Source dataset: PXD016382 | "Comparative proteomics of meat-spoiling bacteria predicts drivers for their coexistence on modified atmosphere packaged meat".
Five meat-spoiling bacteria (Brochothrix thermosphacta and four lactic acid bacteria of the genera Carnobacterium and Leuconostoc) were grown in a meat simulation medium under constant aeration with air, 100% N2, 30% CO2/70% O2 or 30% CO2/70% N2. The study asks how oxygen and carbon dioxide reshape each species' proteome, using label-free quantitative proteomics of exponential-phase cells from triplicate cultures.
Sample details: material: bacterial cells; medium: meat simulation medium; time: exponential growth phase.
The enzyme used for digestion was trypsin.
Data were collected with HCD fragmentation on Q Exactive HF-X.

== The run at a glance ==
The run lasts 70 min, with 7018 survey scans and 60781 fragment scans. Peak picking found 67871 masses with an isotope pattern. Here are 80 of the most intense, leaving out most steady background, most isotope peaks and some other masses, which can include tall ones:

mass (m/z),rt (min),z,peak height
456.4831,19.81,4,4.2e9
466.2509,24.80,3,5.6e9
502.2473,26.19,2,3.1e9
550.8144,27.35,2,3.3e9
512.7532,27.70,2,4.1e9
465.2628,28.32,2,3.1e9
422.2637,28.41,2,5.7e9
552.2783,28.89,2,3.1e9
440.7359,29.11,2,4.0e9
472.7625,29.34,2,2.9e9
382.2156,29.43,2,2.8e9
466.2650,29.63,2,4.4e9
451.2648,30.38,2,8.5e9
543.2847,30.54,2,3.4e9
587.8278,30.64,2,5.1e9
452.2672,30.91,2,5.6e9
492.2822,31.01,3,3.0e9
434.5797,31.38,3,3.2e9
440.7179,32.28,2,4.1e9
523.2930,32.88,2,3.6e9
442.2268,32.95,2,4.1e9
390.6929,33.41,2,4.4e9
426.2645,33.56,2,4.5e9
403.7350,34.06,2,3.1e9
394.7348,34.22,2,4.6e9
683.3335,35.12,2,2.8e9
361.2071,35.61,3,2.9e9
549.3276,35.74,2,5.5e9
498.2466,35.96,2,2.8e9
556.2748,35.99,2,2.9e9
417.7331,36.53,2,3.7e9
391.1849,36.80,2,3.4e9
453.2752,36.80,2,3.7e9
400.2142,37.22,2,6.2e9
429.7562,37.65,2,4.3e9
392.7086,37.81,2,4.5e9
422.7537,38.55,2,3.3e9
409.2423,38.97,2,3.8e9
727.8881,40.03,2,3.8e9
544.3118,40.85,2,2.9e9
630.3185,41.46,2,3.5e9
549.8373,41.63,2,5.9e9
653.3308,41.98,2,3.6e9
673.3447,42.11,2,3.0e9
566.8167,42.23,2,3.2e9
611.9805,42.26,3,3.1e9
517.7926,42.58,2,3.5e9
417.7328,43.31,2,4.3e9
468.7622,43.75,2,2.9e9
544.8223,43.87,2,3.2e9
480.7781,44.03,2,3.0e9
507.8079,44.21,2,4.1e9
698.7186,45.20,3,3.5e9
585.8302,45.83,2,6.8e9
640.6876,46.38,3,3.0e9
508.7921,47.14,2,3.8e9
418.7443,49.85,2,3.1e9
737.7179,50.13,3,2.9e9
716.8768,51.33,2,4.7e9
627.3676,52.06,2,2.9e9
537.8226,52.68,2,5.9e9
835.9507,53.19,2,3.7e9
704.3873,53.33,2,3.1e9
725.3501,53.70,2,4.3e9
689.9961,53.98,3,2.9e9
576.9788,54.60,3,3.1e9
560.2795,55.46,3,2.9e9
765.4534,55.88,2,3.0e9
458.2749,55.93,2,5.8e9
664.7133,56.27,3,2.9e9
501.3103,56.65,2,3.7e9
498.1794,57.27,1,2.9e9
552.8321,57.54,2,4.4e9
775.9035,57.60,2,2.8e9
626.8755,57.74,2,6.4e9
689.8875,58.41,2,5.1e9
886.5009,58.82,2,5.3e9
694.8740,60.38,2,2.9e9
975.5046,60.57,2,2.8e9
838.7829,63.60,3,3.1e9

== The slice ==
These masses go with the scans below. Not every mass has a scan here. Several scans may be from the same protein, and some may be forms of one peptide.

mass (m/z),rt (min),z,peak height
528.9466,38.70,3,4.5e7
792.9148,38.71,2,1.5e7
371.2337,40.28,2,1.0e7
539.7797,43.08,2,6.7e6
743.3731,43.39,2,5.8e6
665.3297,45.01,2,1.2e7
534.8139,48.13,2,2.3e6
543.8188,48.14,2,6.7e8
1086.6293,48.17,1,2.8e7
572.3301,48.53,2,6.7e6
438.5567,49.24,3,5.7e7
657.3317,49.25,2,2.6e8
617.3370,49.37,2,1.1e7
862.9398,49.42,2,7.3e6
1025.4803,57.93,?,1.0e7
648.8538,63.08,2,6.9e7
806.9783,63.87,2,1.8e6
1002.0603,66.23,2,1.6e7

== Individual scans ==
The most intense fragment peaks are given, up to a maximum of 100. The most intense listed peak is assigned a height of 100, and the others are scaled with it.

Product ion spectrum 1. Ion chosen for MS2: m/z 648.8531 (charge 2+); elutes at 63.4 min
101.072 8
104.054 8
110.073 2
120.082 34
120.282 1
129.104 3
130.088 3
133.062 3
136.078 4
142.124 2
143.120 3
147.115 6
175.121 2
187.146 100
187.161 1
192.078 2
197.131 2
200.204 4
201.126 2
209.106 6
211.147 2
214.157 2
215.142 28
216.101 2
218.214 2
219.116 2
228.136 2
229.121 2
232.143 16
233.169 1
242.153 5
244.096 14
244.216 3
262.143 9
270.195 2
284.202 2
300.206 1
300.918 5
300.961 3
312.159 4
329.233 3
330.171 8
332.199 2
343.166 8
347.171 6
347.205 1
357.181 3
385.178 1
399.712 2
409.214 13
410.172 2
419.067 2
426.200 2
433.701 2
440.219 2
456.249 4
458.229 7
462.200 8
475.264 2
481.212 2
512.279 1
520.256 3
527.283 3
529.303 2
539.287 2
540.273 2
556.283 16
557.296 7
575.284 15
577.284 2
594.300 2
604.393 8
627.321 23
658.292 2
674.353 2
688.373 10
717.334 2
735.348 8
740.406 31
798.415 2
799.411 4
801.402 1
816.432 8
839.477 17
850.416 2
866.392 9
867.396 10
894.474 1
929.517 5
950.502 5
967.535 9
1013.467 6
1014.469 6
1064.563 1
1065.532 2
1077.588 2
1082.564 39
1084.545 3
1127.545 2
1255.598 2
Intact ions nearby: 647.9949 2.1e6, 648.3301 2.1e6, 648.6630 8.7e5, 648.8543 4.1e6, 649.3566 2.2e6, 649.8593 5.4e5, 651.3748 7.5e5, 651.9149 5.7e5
Best hit: TLDQVIAFFDK
Match confidence: 99%
Peak identities: 101.072 immonium Q, 120.082 immonium F, 129.104 y(1)-H2O, 130.088 y(1)-NH3, 147.115 y(1), 187.146 a(2), 197.131 b(2)-H2O, 201.126 int LD-CO, 215.142 b(2), 216.101 int DQ-CO, 219.116 int AF, 228.136 int QV, 229.121 int LD, 244.096 int DQ, 262.143 y(2), 284.202 int VIA, 312.159 b(3)-H2O, 330.171 b(3), 332.199 int IAF, 343.166 int DQV, 357.181 int LDQ, 409.214 y(3), 440.219 b(4)-H2O, 456.249 int LDQV, 458.229 b(4), 475.264 y(8)-H2O++, 481.212 int AFFD, 529.303 a(5), 539.287 b(5)-H2O, 540.273 b(5)-NH3, 556.283 y(4), 557.296 b(5), 627.321 y(5), 740.406 y(6), 839.477 y(7), 950.502 y(8)-NH3, 967.535 y(8), 1064.563 y(9)-H2O, 1065.532 y(9)-NH3, 1082.564 y(9)
Probably co-isolated: AHPDVTNMFLQILDDGR, charge 3, m/z 648.00; its peaks: 175.121 y(1), 209.106 b(2), 232.143 y(2), 347.171 y(3), 462.200 y(4), 520.256 b(5), 575.284 y(5), 688.373 y(6), 735.348 b(7), 816.432 y(7), 866.392 b(8), 929.517 y(8), 1013.467 b(9)

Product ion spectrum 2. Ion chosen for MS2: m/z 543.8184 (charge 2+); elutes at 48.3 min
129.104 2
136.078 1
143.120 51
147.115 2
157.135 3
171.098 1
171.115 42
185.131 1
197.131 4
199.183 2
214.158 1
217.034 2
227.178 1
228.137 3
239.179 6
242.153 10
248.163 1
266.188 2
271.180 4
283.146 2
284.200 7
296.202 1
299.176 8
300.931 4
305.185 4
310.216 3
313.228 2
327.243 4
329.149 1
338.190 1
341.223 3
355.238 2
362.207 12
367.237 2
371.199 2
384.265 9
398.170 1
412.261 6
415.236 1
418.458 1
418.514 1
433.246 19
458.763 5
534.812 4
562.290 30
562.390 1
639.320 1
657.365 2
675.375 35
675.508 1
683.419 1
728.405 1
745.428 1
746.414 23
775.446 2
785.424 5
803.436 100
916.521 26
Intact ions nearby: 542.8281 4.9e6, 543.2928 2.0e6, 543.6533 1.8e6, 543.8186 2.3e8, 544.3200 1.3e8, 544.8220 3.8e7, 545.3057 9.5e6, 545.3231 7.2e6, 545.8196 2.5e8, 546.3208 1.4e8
Best hit: GLLGAIEAGGTK
Match confidence: 99%
Peak identities: 129.104 y(1)-H2O, 143.120 a(2), 147.115 y(1), 157.135 int AI-CO, 171.115 b(2), 185.131 int AI, 199.183 int LL-CO, 227.178 int LL, 242.153 int LGA, 248.163 y(2), 266.188 b(3)-H2O, 284.200 b(3), 305.185 y(3), 313.228 a(4), 338.190 y(7)++, 341.223 b(4), 355.238 int LLGA, 362.207 y(4), 371.199 int GAIE, 384.265 a(5), 412.261 b(5), 415.236 y(5)-H2O, 433.246 y(5), 458.763 y(10)++, 534.812 p-H2O++, 562.290 y(6), 657.365 y(7)-H2O, 675.375 y(7), 728.405 y(8)-H2O, 746.414 y(8), 785.424 y(9)-H2O, 803.436 y(9), 916.521 y(10)

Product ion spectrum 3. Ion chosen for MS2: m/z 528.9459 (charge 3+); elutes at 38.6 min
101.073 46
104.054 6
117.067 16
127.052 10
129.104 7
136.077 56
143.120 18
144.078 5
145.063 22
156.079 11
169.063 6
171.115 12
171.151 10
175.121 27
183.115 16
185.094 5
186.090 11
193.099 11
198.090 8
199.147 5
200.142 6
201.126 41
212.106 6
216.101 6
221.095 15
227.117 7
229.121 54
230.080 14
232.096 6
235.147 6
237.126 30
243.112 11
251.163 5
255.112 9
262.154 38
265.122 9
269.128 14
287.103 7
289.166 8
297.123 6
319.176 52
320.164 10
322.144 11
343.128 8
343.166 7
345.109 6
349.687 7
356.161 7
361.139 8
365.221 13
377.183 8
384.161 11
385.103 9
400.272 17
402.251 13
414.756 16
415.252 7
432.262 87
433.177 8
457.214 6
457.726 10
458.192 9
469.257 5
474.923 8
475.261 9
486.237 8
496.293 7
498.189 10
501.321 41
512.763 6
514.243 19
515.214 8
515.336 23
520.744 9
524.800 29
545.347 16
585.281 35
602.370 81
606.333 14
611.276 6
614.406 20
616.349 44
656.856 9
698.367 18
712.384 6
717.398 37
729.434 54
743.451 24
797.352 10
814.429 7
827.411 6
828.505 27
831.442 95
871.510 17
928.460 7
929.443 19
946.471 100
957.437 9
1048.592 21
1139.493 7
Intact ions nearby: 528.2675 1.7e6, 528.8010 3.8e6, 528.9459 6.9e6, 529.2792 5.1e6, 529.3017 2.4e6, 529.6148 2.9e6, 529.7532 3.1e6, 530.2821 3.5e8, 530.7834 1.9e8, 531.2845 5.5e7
Best hit: GSQTYGYVLDTPKR
Match confidence: 99%
Peak identities: 101.073 immonium Q, 117.067 a(2), 127.052 b(2)-H2O, 136.077 immonium Y, 145.063 b(2), 175.121 y(1), 251.163 y(4)++, 255.112 b(3)-H2O, 320.164 int GYV, 322.144 int TYG, 356.161 b(4)-H2O, 365.221 y(6)++, 384.161 int YGY, 400.272 y(3), 414.756 y(7)++, 496.293 y(8)++, 501.321 y(4), 524.800 y(9)++, 606.333 y(10)++, 616.349 y(5), 656.856 y(11)++, 729.434 y(6), 828.505 y(7), 1048.592 y(9)
Probably co-isolated: ANGAEVLINR, charge 2, m/z 528.80; its peaks: 186.090 b(2), 243.112 b(3), 289.166 y(2), 402.251 y(3), 515.336 y(4), 614.406 y(5), 743.451 y(6), 871.510 y(8)

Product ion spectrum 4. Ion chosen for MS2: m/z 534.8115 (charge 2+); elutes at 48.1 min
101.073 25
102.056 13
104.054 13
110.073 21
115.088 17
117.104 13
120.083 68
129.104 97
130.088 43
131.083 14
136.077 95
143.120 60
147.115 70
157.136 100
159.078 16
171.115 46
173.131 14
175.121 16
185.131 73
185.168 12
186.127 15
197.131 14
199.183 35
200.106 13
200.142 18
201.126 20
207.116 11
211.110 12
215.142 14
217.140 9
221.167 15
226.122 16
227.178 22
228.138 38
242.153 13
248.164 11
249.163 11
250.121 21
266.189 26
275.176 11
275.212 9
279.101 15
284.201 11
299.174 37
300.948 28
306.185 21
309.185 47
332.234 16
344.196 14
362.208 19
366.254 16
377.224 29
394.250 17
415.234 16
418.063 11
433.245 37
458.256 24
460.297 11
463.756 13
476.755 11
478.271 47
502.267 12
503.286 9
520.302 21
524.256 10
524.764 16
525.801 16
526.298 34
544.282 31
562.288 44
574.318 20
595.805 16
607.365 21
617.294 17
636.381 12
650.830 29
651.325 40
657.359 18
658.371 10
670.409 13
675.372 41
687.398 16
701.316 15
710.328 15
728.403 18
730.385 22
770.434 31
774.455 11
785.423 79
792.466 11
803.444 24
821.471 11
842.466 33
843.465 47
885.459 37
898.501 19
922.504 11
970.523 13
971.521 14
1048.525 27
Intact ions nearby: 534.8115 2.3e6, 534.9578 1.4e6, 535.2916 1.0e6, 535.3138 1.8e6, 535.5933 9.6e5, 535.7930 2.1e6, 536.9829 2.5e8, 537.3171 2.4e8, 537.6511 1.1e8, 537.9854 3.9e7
Best hit: no reliable match

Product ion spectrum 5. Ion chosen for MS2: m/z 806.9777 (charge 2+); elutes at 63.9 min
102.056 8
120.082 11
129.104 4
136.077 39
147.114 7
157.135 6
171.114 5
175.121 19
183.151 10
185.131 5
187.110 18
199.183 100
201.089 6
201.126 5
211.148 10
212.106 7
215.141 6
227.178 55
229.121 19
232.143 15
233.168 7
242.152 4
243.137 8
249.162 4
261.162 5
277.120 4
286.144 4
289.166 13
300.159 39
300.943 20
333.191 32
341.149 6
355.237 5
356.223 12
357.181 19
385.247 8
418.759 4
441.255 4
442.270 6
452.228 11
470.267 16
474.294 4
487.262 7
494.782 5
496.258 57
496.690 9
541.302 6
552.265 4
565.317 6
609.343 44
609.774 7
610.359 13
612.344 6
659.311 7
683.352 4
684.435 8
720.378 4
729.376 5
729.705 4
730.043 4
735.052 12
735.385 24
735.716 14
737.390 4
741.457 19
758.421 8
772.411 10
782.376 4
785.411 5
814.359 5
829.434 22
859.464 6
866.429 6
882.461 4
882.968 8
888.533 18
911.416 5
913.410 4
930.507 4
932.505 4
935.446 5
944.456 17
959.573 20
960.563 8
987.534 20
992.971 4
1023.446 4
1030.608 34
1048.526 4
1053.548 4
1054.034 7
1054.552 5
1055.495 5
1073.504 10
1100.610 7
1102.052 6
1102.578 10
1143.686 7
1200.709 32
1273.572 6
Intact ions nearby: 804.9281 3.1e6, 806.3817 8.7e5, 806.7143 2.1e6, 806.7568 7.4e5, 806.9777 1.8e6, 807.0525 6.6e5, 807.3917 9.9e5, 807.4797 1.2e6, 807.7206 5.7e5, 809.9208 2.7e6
Best hit: IDAIGIAAFGPIDIVK
Match confidence: 99%
Peak identities: 120.082 immonium F, 129.104 y(1)-H2O, 147.114 y(1), 201.126 a(2), 229.121 b(2), 300.159 b(3), 442.270 a(5), 470.267 b(5), 474.294 y(4), 684.435 y(6), 741.457 y(7), 888.533 y(8), 959.573 y(9), 1030.608 y(10), 1143.686 y(11), 1200.709 y(12)

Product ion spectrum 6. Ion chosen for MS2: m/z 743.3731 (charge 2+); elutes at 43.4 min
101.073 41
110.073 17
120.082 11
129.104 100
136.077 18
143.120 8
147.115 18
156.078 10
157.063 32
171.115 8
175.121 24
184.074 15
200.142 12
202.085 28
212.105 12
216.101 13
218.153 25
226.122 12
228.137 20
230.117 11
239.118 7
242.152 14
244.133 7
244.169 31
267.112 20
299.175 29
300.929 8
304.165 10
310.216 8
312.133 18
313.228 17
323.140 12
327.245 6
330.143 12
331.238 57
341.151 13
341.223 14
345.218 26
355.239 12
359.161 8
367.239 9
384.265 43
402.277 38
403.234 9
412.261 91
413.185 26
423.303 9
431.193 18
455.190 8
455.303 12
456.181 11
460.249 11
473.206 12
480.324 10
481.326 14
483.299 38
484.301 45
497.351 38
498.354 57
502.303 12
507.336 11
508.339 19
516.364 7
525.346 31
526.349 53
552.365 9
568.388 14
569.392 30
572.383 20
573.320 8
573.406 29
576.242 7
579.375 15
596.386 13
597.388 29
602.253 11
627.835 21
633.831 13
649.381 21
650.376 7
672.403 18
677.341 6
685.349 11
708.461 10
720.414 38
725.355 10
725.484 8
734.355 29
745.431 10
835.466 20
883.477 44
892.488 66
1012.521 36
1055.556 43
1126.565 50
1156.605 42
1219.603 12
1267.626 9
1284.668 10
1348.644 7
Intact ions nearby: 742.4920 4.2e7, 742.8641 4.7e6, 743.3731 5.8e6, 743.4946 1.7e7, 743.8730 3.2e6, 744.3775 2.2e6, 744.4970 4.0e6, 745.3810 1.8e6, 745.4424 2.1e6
Best hit: (cam)-GSQTYGYVLDTPK
Match confidence: 65%
Peak identities: 101.073 immonium Q, 129.104 y(1)-H2O, 136.077 immonium Y, 147.115 y(1), 184.074 b(2)-H2O, 202.085 b(2), 244.169 y(2), 312.133 b(3)-H2O, 330.143 b(3), 345.218 y(3), 413.185 b(4)-H2O, 431.193 b(4), 460.249 y(4), 576.242 b(5)-H2O, 633.831 y(11)-H2O++, 672.403 y(6), 677.341 y(12)-H2O++, 835.466 y(7), 892.488 y(8), 1055.556 y(9), 1156.605 y(10), 1267.626 y(11)-NH3, 1284.668 y(11)

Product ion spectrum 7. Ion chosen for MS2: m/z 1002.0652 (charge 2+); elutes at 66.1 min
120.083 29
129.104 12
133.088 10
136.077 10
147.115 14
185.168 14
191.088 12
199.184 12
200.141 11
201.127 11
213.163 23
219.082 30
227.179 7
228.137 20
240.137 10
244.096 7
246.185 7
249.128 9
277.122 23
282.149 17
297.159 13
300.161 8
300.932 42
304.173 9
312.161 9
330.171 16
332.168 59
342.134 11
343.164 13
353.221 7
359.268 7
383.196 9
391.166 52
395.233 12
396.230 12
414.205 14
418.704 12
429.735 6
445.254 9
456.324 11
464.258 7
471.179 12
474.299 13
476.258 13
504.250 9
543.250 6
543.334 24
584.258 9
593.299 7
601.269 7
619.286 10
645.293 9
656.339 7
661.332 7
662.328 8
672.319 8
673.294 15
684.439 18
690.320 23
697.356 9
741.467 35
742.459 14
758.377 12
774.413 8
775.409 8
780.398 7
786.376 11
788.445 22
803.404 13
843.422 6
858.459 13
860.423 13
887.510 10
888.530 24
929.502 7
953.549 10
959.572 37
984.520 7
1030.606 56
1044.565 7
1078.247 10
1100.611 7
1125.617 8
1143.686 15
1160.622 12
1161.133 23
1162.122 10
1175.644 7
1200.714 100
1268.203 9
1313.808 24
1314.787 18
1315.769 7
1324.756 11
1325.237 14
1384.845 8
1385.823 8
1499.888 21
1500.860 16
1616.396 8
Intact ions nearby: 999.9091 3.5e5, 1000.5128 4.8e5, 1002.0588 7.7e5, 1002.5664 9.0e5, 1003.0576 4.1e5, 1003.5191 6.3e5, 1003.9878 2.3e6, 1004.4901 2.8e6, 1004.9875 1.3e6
Against scan 5, this peptide measures about 390.17 Da heavier. Recurring here: that scan's y(4), y(6), y(7), y(8), y(9), y(10), y(11) and y(12). Moved by the same mass: that scan's b(2) to 619.286 (b(5) here), b(3) to 690.320 (b(6) here), b(5) to 860.423 (b(8) here).
Best hit: FENIDAIGIAAFGPIDIVK
Match confidence: 90%
Peak identities: 120.083 immonium F, 129.104 y(1)-H2O, 147.115 y(1), 246.185 y(2), 249.128 a(2), 277.122 b(2), 300.161 int IDA, 343.164 int NID, 359.268 y(3), 383.196 int GPID, 391.166 b(3), 414.205 int NIDA, 474.299 y(4), 476.258 a(4), 504.250 b(4), 601.269 b(5)-H2O, 619.286 b(5), 662.328 a(6), 673.294 b(6)-NH3, 684.439 y(6), 690.320 b(6), 741.467 y(7), 775.409 a(7), 786.376 b(7)-NH3, 803.404 b(7), 860.423 b(8), 888.530 y(8), 959.572 y(9), 1030.606 y(10), 1143.686 y(11), 1200.714 y(12), 1313.808 y(13), 1384.845 y(14)

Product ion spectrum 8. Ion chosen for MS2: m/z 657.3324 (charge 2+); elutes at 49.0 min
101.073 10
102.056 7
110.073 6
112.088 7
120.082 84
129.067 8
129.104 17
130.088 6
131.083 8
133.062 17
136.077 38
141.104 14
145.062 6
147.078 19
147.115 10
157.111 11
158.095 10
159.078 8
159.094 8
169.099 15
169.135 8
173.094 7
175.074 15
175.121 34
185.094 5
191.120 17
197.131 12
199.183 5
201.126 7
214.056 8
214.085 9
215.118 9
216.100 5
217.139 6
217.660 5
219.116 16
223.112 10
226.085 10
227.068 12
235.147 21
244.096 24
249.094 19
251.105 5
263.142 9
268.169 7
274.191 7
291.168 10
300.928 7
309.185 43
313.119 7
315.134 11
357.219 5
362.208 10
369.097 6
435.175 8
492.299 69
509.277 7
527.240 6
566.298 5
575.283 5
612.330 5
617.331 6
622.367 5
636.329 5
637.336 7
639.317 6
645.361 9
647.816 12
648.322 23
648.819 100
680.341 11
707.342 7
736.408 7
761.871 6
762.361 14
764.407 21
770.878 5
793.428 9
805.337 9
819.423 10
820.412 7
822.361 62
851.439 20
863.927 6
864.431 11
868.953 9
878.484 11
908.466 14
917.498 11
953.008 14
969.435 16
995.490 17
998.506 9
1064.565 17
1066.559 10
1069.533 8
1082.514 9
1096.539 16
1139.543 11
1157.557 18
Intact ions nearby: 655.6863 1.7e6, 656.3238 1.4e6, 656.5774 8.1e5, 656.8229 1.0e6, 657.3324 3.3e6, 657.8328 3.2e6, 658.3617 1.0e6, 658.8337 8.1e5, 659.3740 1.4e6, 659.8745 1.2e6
Best hit: RGWSGYDFLGR
Match confidence: 99%
Peak identities: 112.088 immonium R-NH3, 120.082 immonium F, 136.077 immonium Y, 157.111 y(1)-H2O, 158.095 y(1)-NH3, 159.094 immonium W, 175.121 y(1), 215.118 y(2)-NH3, 492.299 y(4), 527.240 b(5)-NH3, 648.322 p-H2O++, 648.819 p-NH3++, 707.342 b(6), 805.337 b(7)-NH3, 822.361 b(7), 969.435 b(8), 1082.514 b(9), 1139.543 b(10), 1157.557 y(10)
Probably co-isolated: FATSDLNDLYR, charge 2, m/z 657.83; its peaks: 219.116 b(2), 566.298 y(4), 680.341 y(5), 793.428 y(6), 995.490 y(8), 1096.539 y(9)

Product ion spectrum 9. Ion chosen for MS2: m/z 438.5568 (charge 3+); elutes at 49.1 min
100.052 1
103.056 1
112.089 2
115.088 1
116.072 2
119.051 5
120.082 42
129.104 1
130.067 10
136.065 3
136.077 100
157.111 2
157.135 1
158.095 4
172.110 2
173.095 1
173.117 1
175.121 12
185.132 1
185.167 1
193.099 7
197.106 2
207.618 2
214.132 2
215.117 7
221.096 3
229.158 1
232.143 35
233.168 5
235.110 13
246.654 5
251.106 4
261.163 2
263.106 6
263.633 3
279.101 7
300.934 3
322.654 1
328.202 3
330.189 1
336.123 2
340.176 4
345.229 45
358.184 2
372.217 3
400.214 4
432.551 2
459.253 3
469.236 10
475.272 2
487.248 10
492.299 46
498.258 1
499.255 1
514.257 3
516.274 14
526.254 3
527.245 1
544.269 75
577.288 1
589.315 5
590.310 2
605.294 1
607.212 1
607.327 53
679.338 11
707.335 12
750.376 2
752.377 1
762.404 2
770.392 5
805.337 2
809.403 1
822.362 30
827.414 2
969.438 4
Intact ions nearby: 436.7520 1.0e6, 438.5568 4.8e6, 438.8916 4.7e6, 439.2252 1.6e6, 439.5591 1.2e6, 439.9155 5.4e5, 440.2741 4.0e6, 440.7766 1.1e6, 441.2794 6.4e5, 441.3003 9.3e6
Same neutral mass as scan 8, at another charge and at about the same time. Recurring here: scan 8's b(6), b(7), b(8), y(1) and y(4).
Best hit: RGWSGYDFLGR
Match confidence: 99%
Peak identities: 112.089 immonium R-NH3, 120.082 immonium F, 136.077 immonium Y, 157.111 y(1)-H2O, 158.095 y(1)-NH3, 173.117 y(3)++, 175.121 y(1), 193.099 int GY-CO, 197.106 b(2)-NH3, 214.132 b(2), 215.117 y(2)-NH3, 221.096 int GY, 232.143 y(2), 233.168 int FL-CO, 235.110 int DF-CO, 246.654 y(4)++, 251.106 int YD-CO, 261.163 int FL, 263.106 int DF, 263.633 b(5)-H2O++, 279.101 int YD, 328.202 y(3)-NH3, 336.123 int GYD, 345.229 y(3), 372.217 a(3), 400.214 b(3), 432.551 p-H2O+++, 459.253 a(4), 469.236 b(4)-H2O, 475.272 y(4)-NH3, 487.248 b(4), 492.299 y(4), 516.274 a(5), 526.254 b(5)-H2O, 527.245 b(5)-NH3, 544.269 b(5), 589.315 y(5)-H2O, 607.327 y(5), 679.338 a(6), 707.335 b(6), 752.377 y(6)-H2O, 770.392 y(6), 805.337 b(7)-NH3, 809.403 y(7)-H2O, 822.362 b(7), 827.414 y(7), 969.438 b(8)

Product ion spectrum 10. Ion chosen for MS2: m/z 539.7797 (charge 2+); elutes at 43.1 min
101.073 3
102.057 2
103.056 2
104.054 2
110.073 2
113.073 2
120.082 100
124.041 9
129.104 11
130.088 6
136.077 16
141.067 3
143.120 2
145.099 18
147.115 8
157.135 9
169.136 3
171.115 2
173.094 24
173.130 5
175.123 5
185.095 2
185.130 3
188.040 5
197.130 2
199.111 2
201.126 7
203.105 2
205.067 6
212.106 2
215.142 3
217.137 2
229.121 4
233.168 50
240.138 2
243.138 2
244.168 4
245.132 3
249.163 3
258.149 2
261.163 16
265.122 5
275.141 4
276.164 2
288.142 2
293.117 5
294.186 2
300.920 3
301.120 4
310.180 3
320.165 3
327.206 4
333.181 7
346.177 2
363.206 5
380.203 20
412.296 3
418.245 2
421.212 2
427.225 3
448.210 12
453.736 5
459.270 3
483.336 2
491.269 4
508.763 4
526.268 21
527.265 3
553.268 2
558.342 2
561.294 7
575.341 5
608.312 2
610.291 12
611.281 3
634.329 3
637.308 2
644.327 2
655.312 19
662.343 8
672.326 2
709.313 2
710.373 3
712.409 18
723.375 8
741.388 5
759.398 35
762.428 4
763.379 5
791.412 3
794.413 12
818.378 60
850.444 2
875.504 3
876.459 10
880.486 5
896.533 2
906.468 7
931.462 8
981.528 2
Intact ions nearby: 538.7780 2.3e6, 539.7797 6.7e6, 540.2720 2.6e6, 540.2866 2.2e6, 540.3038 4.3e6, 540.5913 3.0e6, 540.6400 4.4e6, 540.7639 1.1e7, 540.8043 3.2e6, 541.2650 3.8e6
Best hit: TAFPTLDGEK
Match confidence: 99%
Peak identities: 102.057 immonium E, 120.082 immonium F, 129.104 y(1)-H2O, 130.088 y(1)-NH3, 145.099 a(2), 147.115 y(1), 173.094 b(2), 258.149 y(2)-H2O, 320.165 b(3), 333.181 y(3), 380.203 y(7)++, 427.225 int PTLD, 448.210 y(4), 453.736 y(8)++, 561.294 y(5), 644.327 y(6)-H2O, 662.343 y(6), 741.388 y(7)-H2O, 759.398 y(7), 906.468 y(8)
Probably co-isolated: KIAVANDIALGDQYK, charge 3, m/z 540.31; its peaks: 310.180 y(2), 412.296 b(4), 483.336 b(5), 553.268 y(4), 610.291 y(5), 712.409 b(7), 723.375 y(6), 794.413 y(7), 896.533 b(9)

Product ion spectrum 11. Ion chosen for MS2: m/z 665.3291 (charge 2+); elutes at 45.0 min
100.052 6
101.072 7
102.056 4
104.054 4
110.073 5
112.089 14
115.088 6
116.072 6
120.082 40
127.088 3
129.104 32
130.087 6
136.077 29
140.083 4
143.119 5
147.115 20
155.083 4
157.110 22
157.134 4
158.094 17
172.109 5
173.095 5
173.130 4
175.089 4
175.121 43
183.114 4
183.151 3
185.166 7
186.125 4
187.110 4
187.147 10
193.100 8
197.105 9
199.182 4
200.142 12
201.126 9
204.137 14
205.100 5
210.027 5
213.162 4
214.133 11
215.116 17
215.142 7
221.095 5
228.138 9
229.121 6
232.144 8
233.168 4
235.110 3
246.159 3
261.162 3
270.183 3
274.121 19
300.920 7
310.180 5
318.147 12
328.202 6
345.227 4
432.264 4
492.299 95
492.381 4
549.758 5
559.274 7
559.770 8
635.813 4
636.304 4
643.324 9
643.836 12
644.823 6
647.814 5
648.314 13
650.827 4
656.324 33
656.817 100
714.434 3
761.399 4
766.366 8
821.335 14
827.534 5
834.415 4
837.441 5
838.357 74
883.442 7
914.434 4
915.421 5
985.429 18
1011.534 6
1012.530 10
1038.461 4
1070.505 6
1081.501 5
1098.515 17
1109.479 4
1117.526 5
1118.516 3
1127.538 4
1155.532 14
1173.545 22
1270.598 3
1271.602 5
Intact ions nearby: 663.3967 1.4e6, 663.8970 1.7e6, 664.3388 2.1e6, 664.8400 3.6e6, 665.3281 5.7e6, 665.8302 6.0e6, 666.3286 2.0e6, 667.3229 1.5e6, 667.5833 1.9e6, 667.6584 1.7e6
Against scan 8, the neutral mass is about 15.99 Da heavier. Recurring here: that scan's y(1) and y(4). Shifted by that mass: that scan's b(7) to 838.357, b(8) to 985.429, b(9) to 1098.515, b(10) to 1155.532, y(10) to 1173.545.
Best hit: RGW(ox)SGYDFLGR
Match confidence: 75%
Peak identities: 112.089 immonium R-NH3, 120.082 immonium F, 136.077 immonium Y, 157.110 y(1)-H2O, 158.094 y(1)-NH3, 175.121 y(1), 193.100 int GY-CO, 197.105 b(2)-NH3, 214.133 b(2), 215.116 y(2)-NH3, 221.095 int GY, 232.144 y(2), 233.168 int FL-CO, 261.162 int FL, 328.202 y(3)-NH3, 345.227 y(3), 492.299 y(4), 549.758 b(9)++, 656.324 p-H2O++, 656.817 p-NH3++, 821.335 b(7)-NH3, 838.357 b(7), 985.429 b(8), 1098.515 b(9), 1127.538 a(10), 1155.532 b(10), 1173.545 y(10)

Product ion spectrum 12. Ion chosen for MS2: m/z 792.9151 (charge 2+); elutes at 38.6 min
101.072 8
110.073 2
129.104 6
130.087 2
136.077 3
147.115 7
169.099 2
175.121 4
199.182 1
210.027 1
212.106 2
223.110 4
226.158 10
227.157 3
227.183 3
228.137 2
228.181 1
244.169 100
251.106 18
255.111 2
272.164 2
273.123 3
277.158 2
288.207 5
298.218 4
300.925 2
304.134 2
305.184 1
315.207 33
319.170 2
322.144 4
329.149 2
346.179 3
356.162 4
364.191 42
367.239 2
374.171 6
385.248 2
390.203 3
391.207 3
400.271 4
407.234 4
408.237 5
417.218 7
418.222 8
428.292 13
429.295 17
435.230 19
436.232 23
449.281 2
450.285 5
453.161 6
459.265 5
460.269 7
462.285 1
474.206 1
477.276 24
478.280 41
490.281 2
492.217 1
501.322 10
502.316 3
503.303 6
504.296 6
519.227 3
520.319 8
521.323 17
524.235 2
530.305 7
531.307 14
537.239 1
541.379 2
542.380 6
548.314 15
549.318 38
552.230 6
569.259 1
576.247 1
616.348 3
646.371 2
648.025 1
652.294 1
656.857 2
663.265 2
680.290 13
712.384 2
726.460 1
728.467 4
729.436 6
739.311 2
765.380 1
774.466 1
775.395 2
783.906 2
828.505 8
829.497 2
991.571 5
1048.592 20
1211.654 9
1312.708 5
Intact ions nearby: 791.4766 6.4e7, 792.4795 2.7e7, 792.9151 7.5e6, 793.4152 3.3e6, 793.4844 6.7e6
Same neutral mass as scan 3, at another charge and at about the same time. The peaks in common include scan 3's y(1), y(3), y(4), y(5), y(6), y(7), y(9) and y(11)++.
Best hit: GSQTYGYVLDTPKR
Match confidence: 90%
Peak identities: 101.072 immonium Q, 136.077 immonium Y, 175.121 y(1), 255.111 b(3)-H2O, 273.123 b(3), 346.179 a(4), 356.162 b(4)-H2O, 374.171 b(4), 400.271 y(3), 501.322 y(4), 519.227 b(5)-H2O, 537.239 b(5), 576.247 b(6)-H2O, 616.348 y(5), 656.857 y(11)++, 729.436 y(6), 739.311 b(7)-H2O, 783.906 p-H2O++, 828.505 y(7), 991.571 y(8), 1048.592 y(9), 1211.654 y(10), 1312.708 y(11)

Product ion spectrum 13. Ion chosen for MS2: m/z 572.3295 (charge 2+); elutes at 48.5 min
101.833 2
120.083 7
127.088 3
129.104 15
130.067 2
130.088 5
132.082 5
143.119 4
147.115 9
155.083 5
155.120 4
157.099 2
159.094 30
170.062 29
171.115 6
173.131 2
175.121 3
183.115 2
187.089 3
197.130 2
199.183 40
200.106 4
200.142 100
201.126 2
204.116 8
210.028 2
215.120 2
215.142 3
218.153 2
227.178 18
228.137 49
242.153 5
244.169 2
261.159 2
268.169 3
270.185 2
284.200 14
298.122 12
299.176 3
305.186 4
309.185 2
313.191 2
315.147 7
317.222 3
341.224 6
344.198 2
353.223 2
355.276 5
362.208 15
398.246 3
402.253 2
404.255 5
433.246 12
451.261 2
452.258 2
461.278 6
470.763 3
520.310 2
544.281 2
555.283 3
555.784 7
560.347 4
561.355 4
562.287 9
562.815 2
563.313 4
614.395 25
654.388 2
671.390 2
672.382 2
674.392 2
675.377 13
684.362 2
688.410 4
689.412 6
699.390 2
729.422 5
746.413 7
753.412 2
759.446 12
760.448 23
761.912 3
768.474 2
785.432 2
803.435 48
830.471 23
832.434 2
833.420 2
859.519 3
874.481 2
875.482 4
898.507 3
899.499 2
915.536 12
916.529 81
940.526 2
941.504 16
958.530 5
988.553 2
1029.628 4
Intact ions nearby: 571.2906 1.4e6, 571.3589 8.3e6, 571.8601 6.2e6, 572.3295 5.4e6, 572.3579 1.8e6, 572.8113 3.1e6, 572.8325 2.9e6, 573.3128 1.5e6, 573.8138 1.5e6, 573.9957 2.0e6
Relative to scan 2, the neutral mass is about 57.02 Da heavier. The peaks in common include scan 2's y(3), y(4), y(5), y(6), y(7), y(8), y(9) and y(10). Moved by the same mass: that scan's b(2) to 228.137, b(3) to 341.224, b(4) to 398.246.
Best hit: (cam)-GLLGAIEAGGTK
Match confidence: 55%
Peak identities: 129.104 y(1)-H2O, 130.088 y(1)-NH3, 147.115 y(1), 200.142 a(2), 228.137 b(2), 242.153 int LGA, 284.200 int LLG, 305.186 y(3), 341.224 b(3), 344.198 y(4)-H2O, 362.208 y(4), 398.246 b(4), 433.246 y(5), 544.281 y(6)-H2O, 562.287 y(6), 675.377 y(7), 746.413 y(8), 785.432 y(9)-H2O, 803.435 y(9), 898.507 y(10)-H2O, 899.499 y(10)-NH3, 916.529 y(10)

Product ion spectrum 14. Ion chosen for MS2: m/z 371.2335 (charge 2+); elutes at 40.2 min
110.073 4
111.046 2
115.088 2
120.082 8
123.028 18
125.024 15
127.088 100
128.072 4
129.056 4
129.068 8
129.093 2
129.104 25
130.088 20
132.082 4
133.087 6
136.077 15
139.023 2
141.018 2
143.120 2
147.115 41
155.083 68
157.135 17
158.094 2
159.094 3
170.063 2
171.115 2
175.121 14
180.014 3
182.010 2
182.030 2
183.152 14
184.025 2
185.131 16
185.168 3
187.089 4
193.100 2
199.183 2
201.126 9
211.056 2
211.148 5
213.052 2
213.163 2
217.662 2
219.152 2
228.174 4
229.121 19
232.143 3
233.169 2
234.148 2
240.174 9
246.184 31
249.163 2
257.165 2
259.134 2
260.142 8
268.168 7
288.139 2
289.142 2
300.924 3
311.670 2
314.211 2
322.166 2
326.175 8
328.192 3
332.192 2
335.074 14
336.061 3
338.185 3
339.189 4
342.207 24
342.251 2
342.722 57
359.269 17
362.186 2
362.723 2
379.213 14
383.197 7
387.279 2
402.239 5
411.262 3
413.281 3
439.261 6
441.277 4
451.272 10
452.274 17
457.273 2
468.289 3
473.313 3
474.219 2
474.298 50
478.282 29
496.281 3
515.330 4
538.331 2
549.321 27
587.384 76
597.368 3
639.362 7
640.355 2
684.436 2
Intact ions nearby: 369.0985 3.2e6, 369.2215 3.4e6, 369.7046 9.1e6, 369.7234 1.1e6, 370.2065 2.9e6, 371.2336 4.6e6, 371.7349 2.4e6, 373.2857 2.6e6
Compared with scan 5, the neutral mass is about 871.49 Da lighter. Shared peaks include scan 5's y(1), y(4) and y(6).
Best hit: GPIDIVK
Match confidence: 99%
Peak identities: 127.088 a(2), 129.104 y(1)-H2O, 130.088 y(1)-NH3, 147.115 y(1), 155.083 b(2), 183.152 int PI-CO, 185.168 int IV-CO, 201.126 int ID-CO, 211.148 int PI, 213.163 int IV, 228.174 y(2)-H2O, 229.121 int ID, 240.174 a(3), 246.184 y(2), 268.168 b(3), 326.175 int PID, 328.192 int DIV, 342.207 int IDI, 342.722 y(6)++, 359.269 y(3), 362.723 p-NH3++, 383.197 b(4), 439.261 int PIDI, 441.277 int IDIV, 457.273 y(4)-NH3, 468.289 a(5), 474.298 y(4), 496.281 b(5), 538.331 int PIDIV, 587.384 y(5), 684.436 y(6)

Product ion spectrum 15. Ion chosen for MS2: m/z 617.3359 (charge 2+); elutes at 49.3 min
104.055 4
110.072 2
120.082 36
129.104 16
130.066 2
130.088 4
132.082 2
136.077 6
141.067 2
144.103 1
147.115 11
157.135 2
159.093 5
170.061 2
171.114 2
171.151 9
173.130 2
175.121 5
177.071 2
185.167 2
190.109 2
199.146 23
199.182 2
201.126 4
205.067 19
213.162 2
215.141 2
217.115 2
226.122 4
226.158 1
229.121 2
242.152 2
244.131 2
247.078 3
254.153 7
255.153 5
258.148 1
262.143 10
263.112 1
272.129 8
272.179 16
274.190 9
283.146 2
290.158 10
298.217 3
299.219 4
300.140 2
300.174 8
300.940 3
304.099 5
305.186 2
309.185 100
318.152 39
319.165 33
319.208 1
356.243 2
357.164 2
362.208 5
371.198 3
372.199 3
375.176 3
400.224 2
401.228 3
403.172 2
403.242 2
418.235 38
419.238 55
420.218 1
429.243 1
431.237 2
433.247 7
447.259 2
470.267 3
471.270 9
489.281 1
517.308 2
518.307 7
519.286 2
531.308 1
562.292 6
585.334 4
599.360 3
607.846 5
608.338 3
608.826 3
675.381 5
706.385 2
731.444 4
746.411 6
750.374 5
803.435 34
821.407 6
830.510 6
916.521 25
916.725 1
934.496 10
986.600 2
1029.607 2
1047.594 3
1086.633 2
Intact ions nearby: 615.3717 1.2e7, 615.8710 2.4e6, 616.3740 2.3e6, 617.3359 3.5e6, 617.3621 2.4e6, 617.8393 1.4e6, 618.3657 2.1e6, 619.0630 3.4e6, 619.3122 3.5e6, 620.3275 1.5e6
Against scan 2, the neutral mass is about 147.04 Da heavier. The peaks in common include that scan's y(3), y(4), y(5), y(6), y(7), y(8), y(9) and y(10). Moved by the same mass: that scan's b(2) to 318.152 (b(3) here), b(3) to 431.237 (b(4) here).
Best hit: M(ox)GLLGAIEAGGTK
Match confidence: 99%
Peak identities: 104.055 immonium M, 129.104 y(1)-H2O, 130.088 y(1)-NH3, 141.067 b(2)-CH4SO, 147.115 y(1), 177.071 a(2), 205.067 b(2), 242.152 int LGA, 254.153 b(3)-CH4SO, 290.158 a(3), 300.140 b(3)-H2O, 305.186 y(3), 318.152 b(3), 362.208 y(4), 371.198 int GAIE, 403.242 a(4), 431.237 b(4), 433.247 y(5), 562.292 y(6), 585.334 p-CH4SO++, 608.338 p-H2O++, 608.826 p-NH3++, 675.381 y(7), 746.411 y(8), 803.435 y(9), 916.521 y(10), 1029.607 y(11), 1086.633 y(12)

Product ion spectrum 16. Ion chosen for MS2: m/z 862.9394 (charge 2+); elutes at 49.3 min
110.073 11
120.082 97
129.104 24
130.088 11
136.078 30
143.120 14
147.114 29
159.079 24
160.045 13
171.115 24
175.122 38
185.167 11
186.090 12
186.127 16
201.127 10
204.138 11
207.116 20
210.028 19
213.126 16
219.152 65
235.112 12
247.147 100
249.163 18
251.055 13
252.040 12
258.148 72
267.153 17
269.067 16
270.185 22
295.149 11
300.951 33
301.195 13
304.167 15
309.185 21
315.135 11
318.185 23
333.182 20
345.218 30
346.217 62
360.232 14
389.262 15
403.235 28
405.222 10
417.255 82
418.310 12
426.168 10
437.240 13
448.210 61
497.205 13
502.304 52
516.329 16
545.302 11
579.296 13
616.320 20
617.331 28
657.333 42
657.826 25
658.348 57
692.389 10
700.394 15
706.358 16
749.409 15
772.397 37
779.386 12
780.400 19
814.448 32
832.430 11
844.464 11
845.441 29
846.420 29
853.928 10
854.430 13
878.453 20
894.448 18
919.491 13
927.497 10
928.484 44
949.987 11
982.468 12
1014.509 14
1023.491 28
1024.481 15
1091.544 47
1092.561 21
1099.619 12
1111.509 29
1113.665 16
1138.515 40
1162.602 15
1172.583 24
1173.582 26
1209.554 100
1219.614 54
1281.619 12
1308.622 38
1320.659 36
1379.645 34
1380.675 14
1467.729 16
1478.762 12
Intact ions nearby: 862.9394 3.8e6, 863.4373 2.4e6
Best hit: FVVAVADENYN(deam)VVER
Match confidence: 90%
Peak identities: 120.082 immonium F, 136.078 immonium Y, 175.122 y(1), 219.152 a(2), 247.147 b(2), 270.185 int VVA, 304.167 y(2), 346.217 b(3), 389.262 a(4), 403.235 y(3), 417.255 b(4), 502.304 y(4), 516.329 b(5), 617.331 y(5), 780.400 y(6), 853.928 p-H2O++, 854.430 p-NH3++, 894.448 y(7), 1023.491 y(8), 1138.515 y(9), 1209.554 y(10), 1308.622 y(11)

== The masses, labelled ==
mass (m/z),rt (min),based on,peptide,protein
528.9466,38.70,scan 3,GSQTYGYVLDTPKR,Fructokinase (A0AB35FY96)
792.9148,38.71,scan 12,GSQTYGYVLDTPKR,Fructokinase (A0AB35FY96)
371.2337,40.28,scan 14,GPIDIVK,Fructokinase (A0AB35FY96)
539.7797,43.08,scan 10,TAFPTLDGEK,Fructokinase (A0AB35FY96)
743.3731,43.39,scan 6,(cam)-GSQTYGYVLDTPK (uncertain),"Fructokinase (A0AB35FY96), if the peptide is right"
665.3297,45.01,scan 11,RGW(ox)SGYDFLGR (uncertain),"Fructokinase (A0AB35FY96), if the peptide is right"
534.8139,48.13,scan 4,no label,-
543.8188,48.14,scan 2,GLLGAIEAGGTK,Fructokinase (A0AB35FY96)
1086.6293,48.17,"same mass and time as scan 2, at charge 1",GLLGAIEAGGTK,Fructokinase (A0AB35FY96)
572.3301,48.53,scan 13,(cam)-GLLGAIEAGGTK (uncertain),"Fructokinase (A0AB35FY96), if the peptide is right"
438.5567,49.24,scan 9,RGWSGYDFLGR,Fructokinase (A0AB35FY96)
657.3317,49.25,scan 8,RGWSGYDFLGR,Fructokinase (A0AB35FY96)
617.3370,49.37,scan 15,M(ox)GLLGAIEAGGTK,Fructokinase (A0AB35FY96)
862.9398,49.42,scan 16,FVVAVADENYN(deam)VVER,Fructokinase (A0AB35FY96)
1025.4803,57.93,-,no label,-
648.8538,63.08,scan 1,TLDQVIAFFDK,Fructokinase (A0AB35FY96)
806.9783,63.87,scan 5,IDAIGIAAFGPIDIVK,Fructokinase (A0AB35FY96)
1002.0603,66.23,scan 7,FENIDAIGIAAFGPIDIVK,Fructokinase (A0AB35FY96)

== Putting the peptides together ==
- Scans 1, 2, 3, 5, 7, 8, 9, 10, 12, 14, 15 and 16: 10 peptides of Fructokinase (KII88_01865, A0AB35FY96). These scans cover residues 1-92 of its 288 residues. Scans 6, 11 and 13 may belong here too.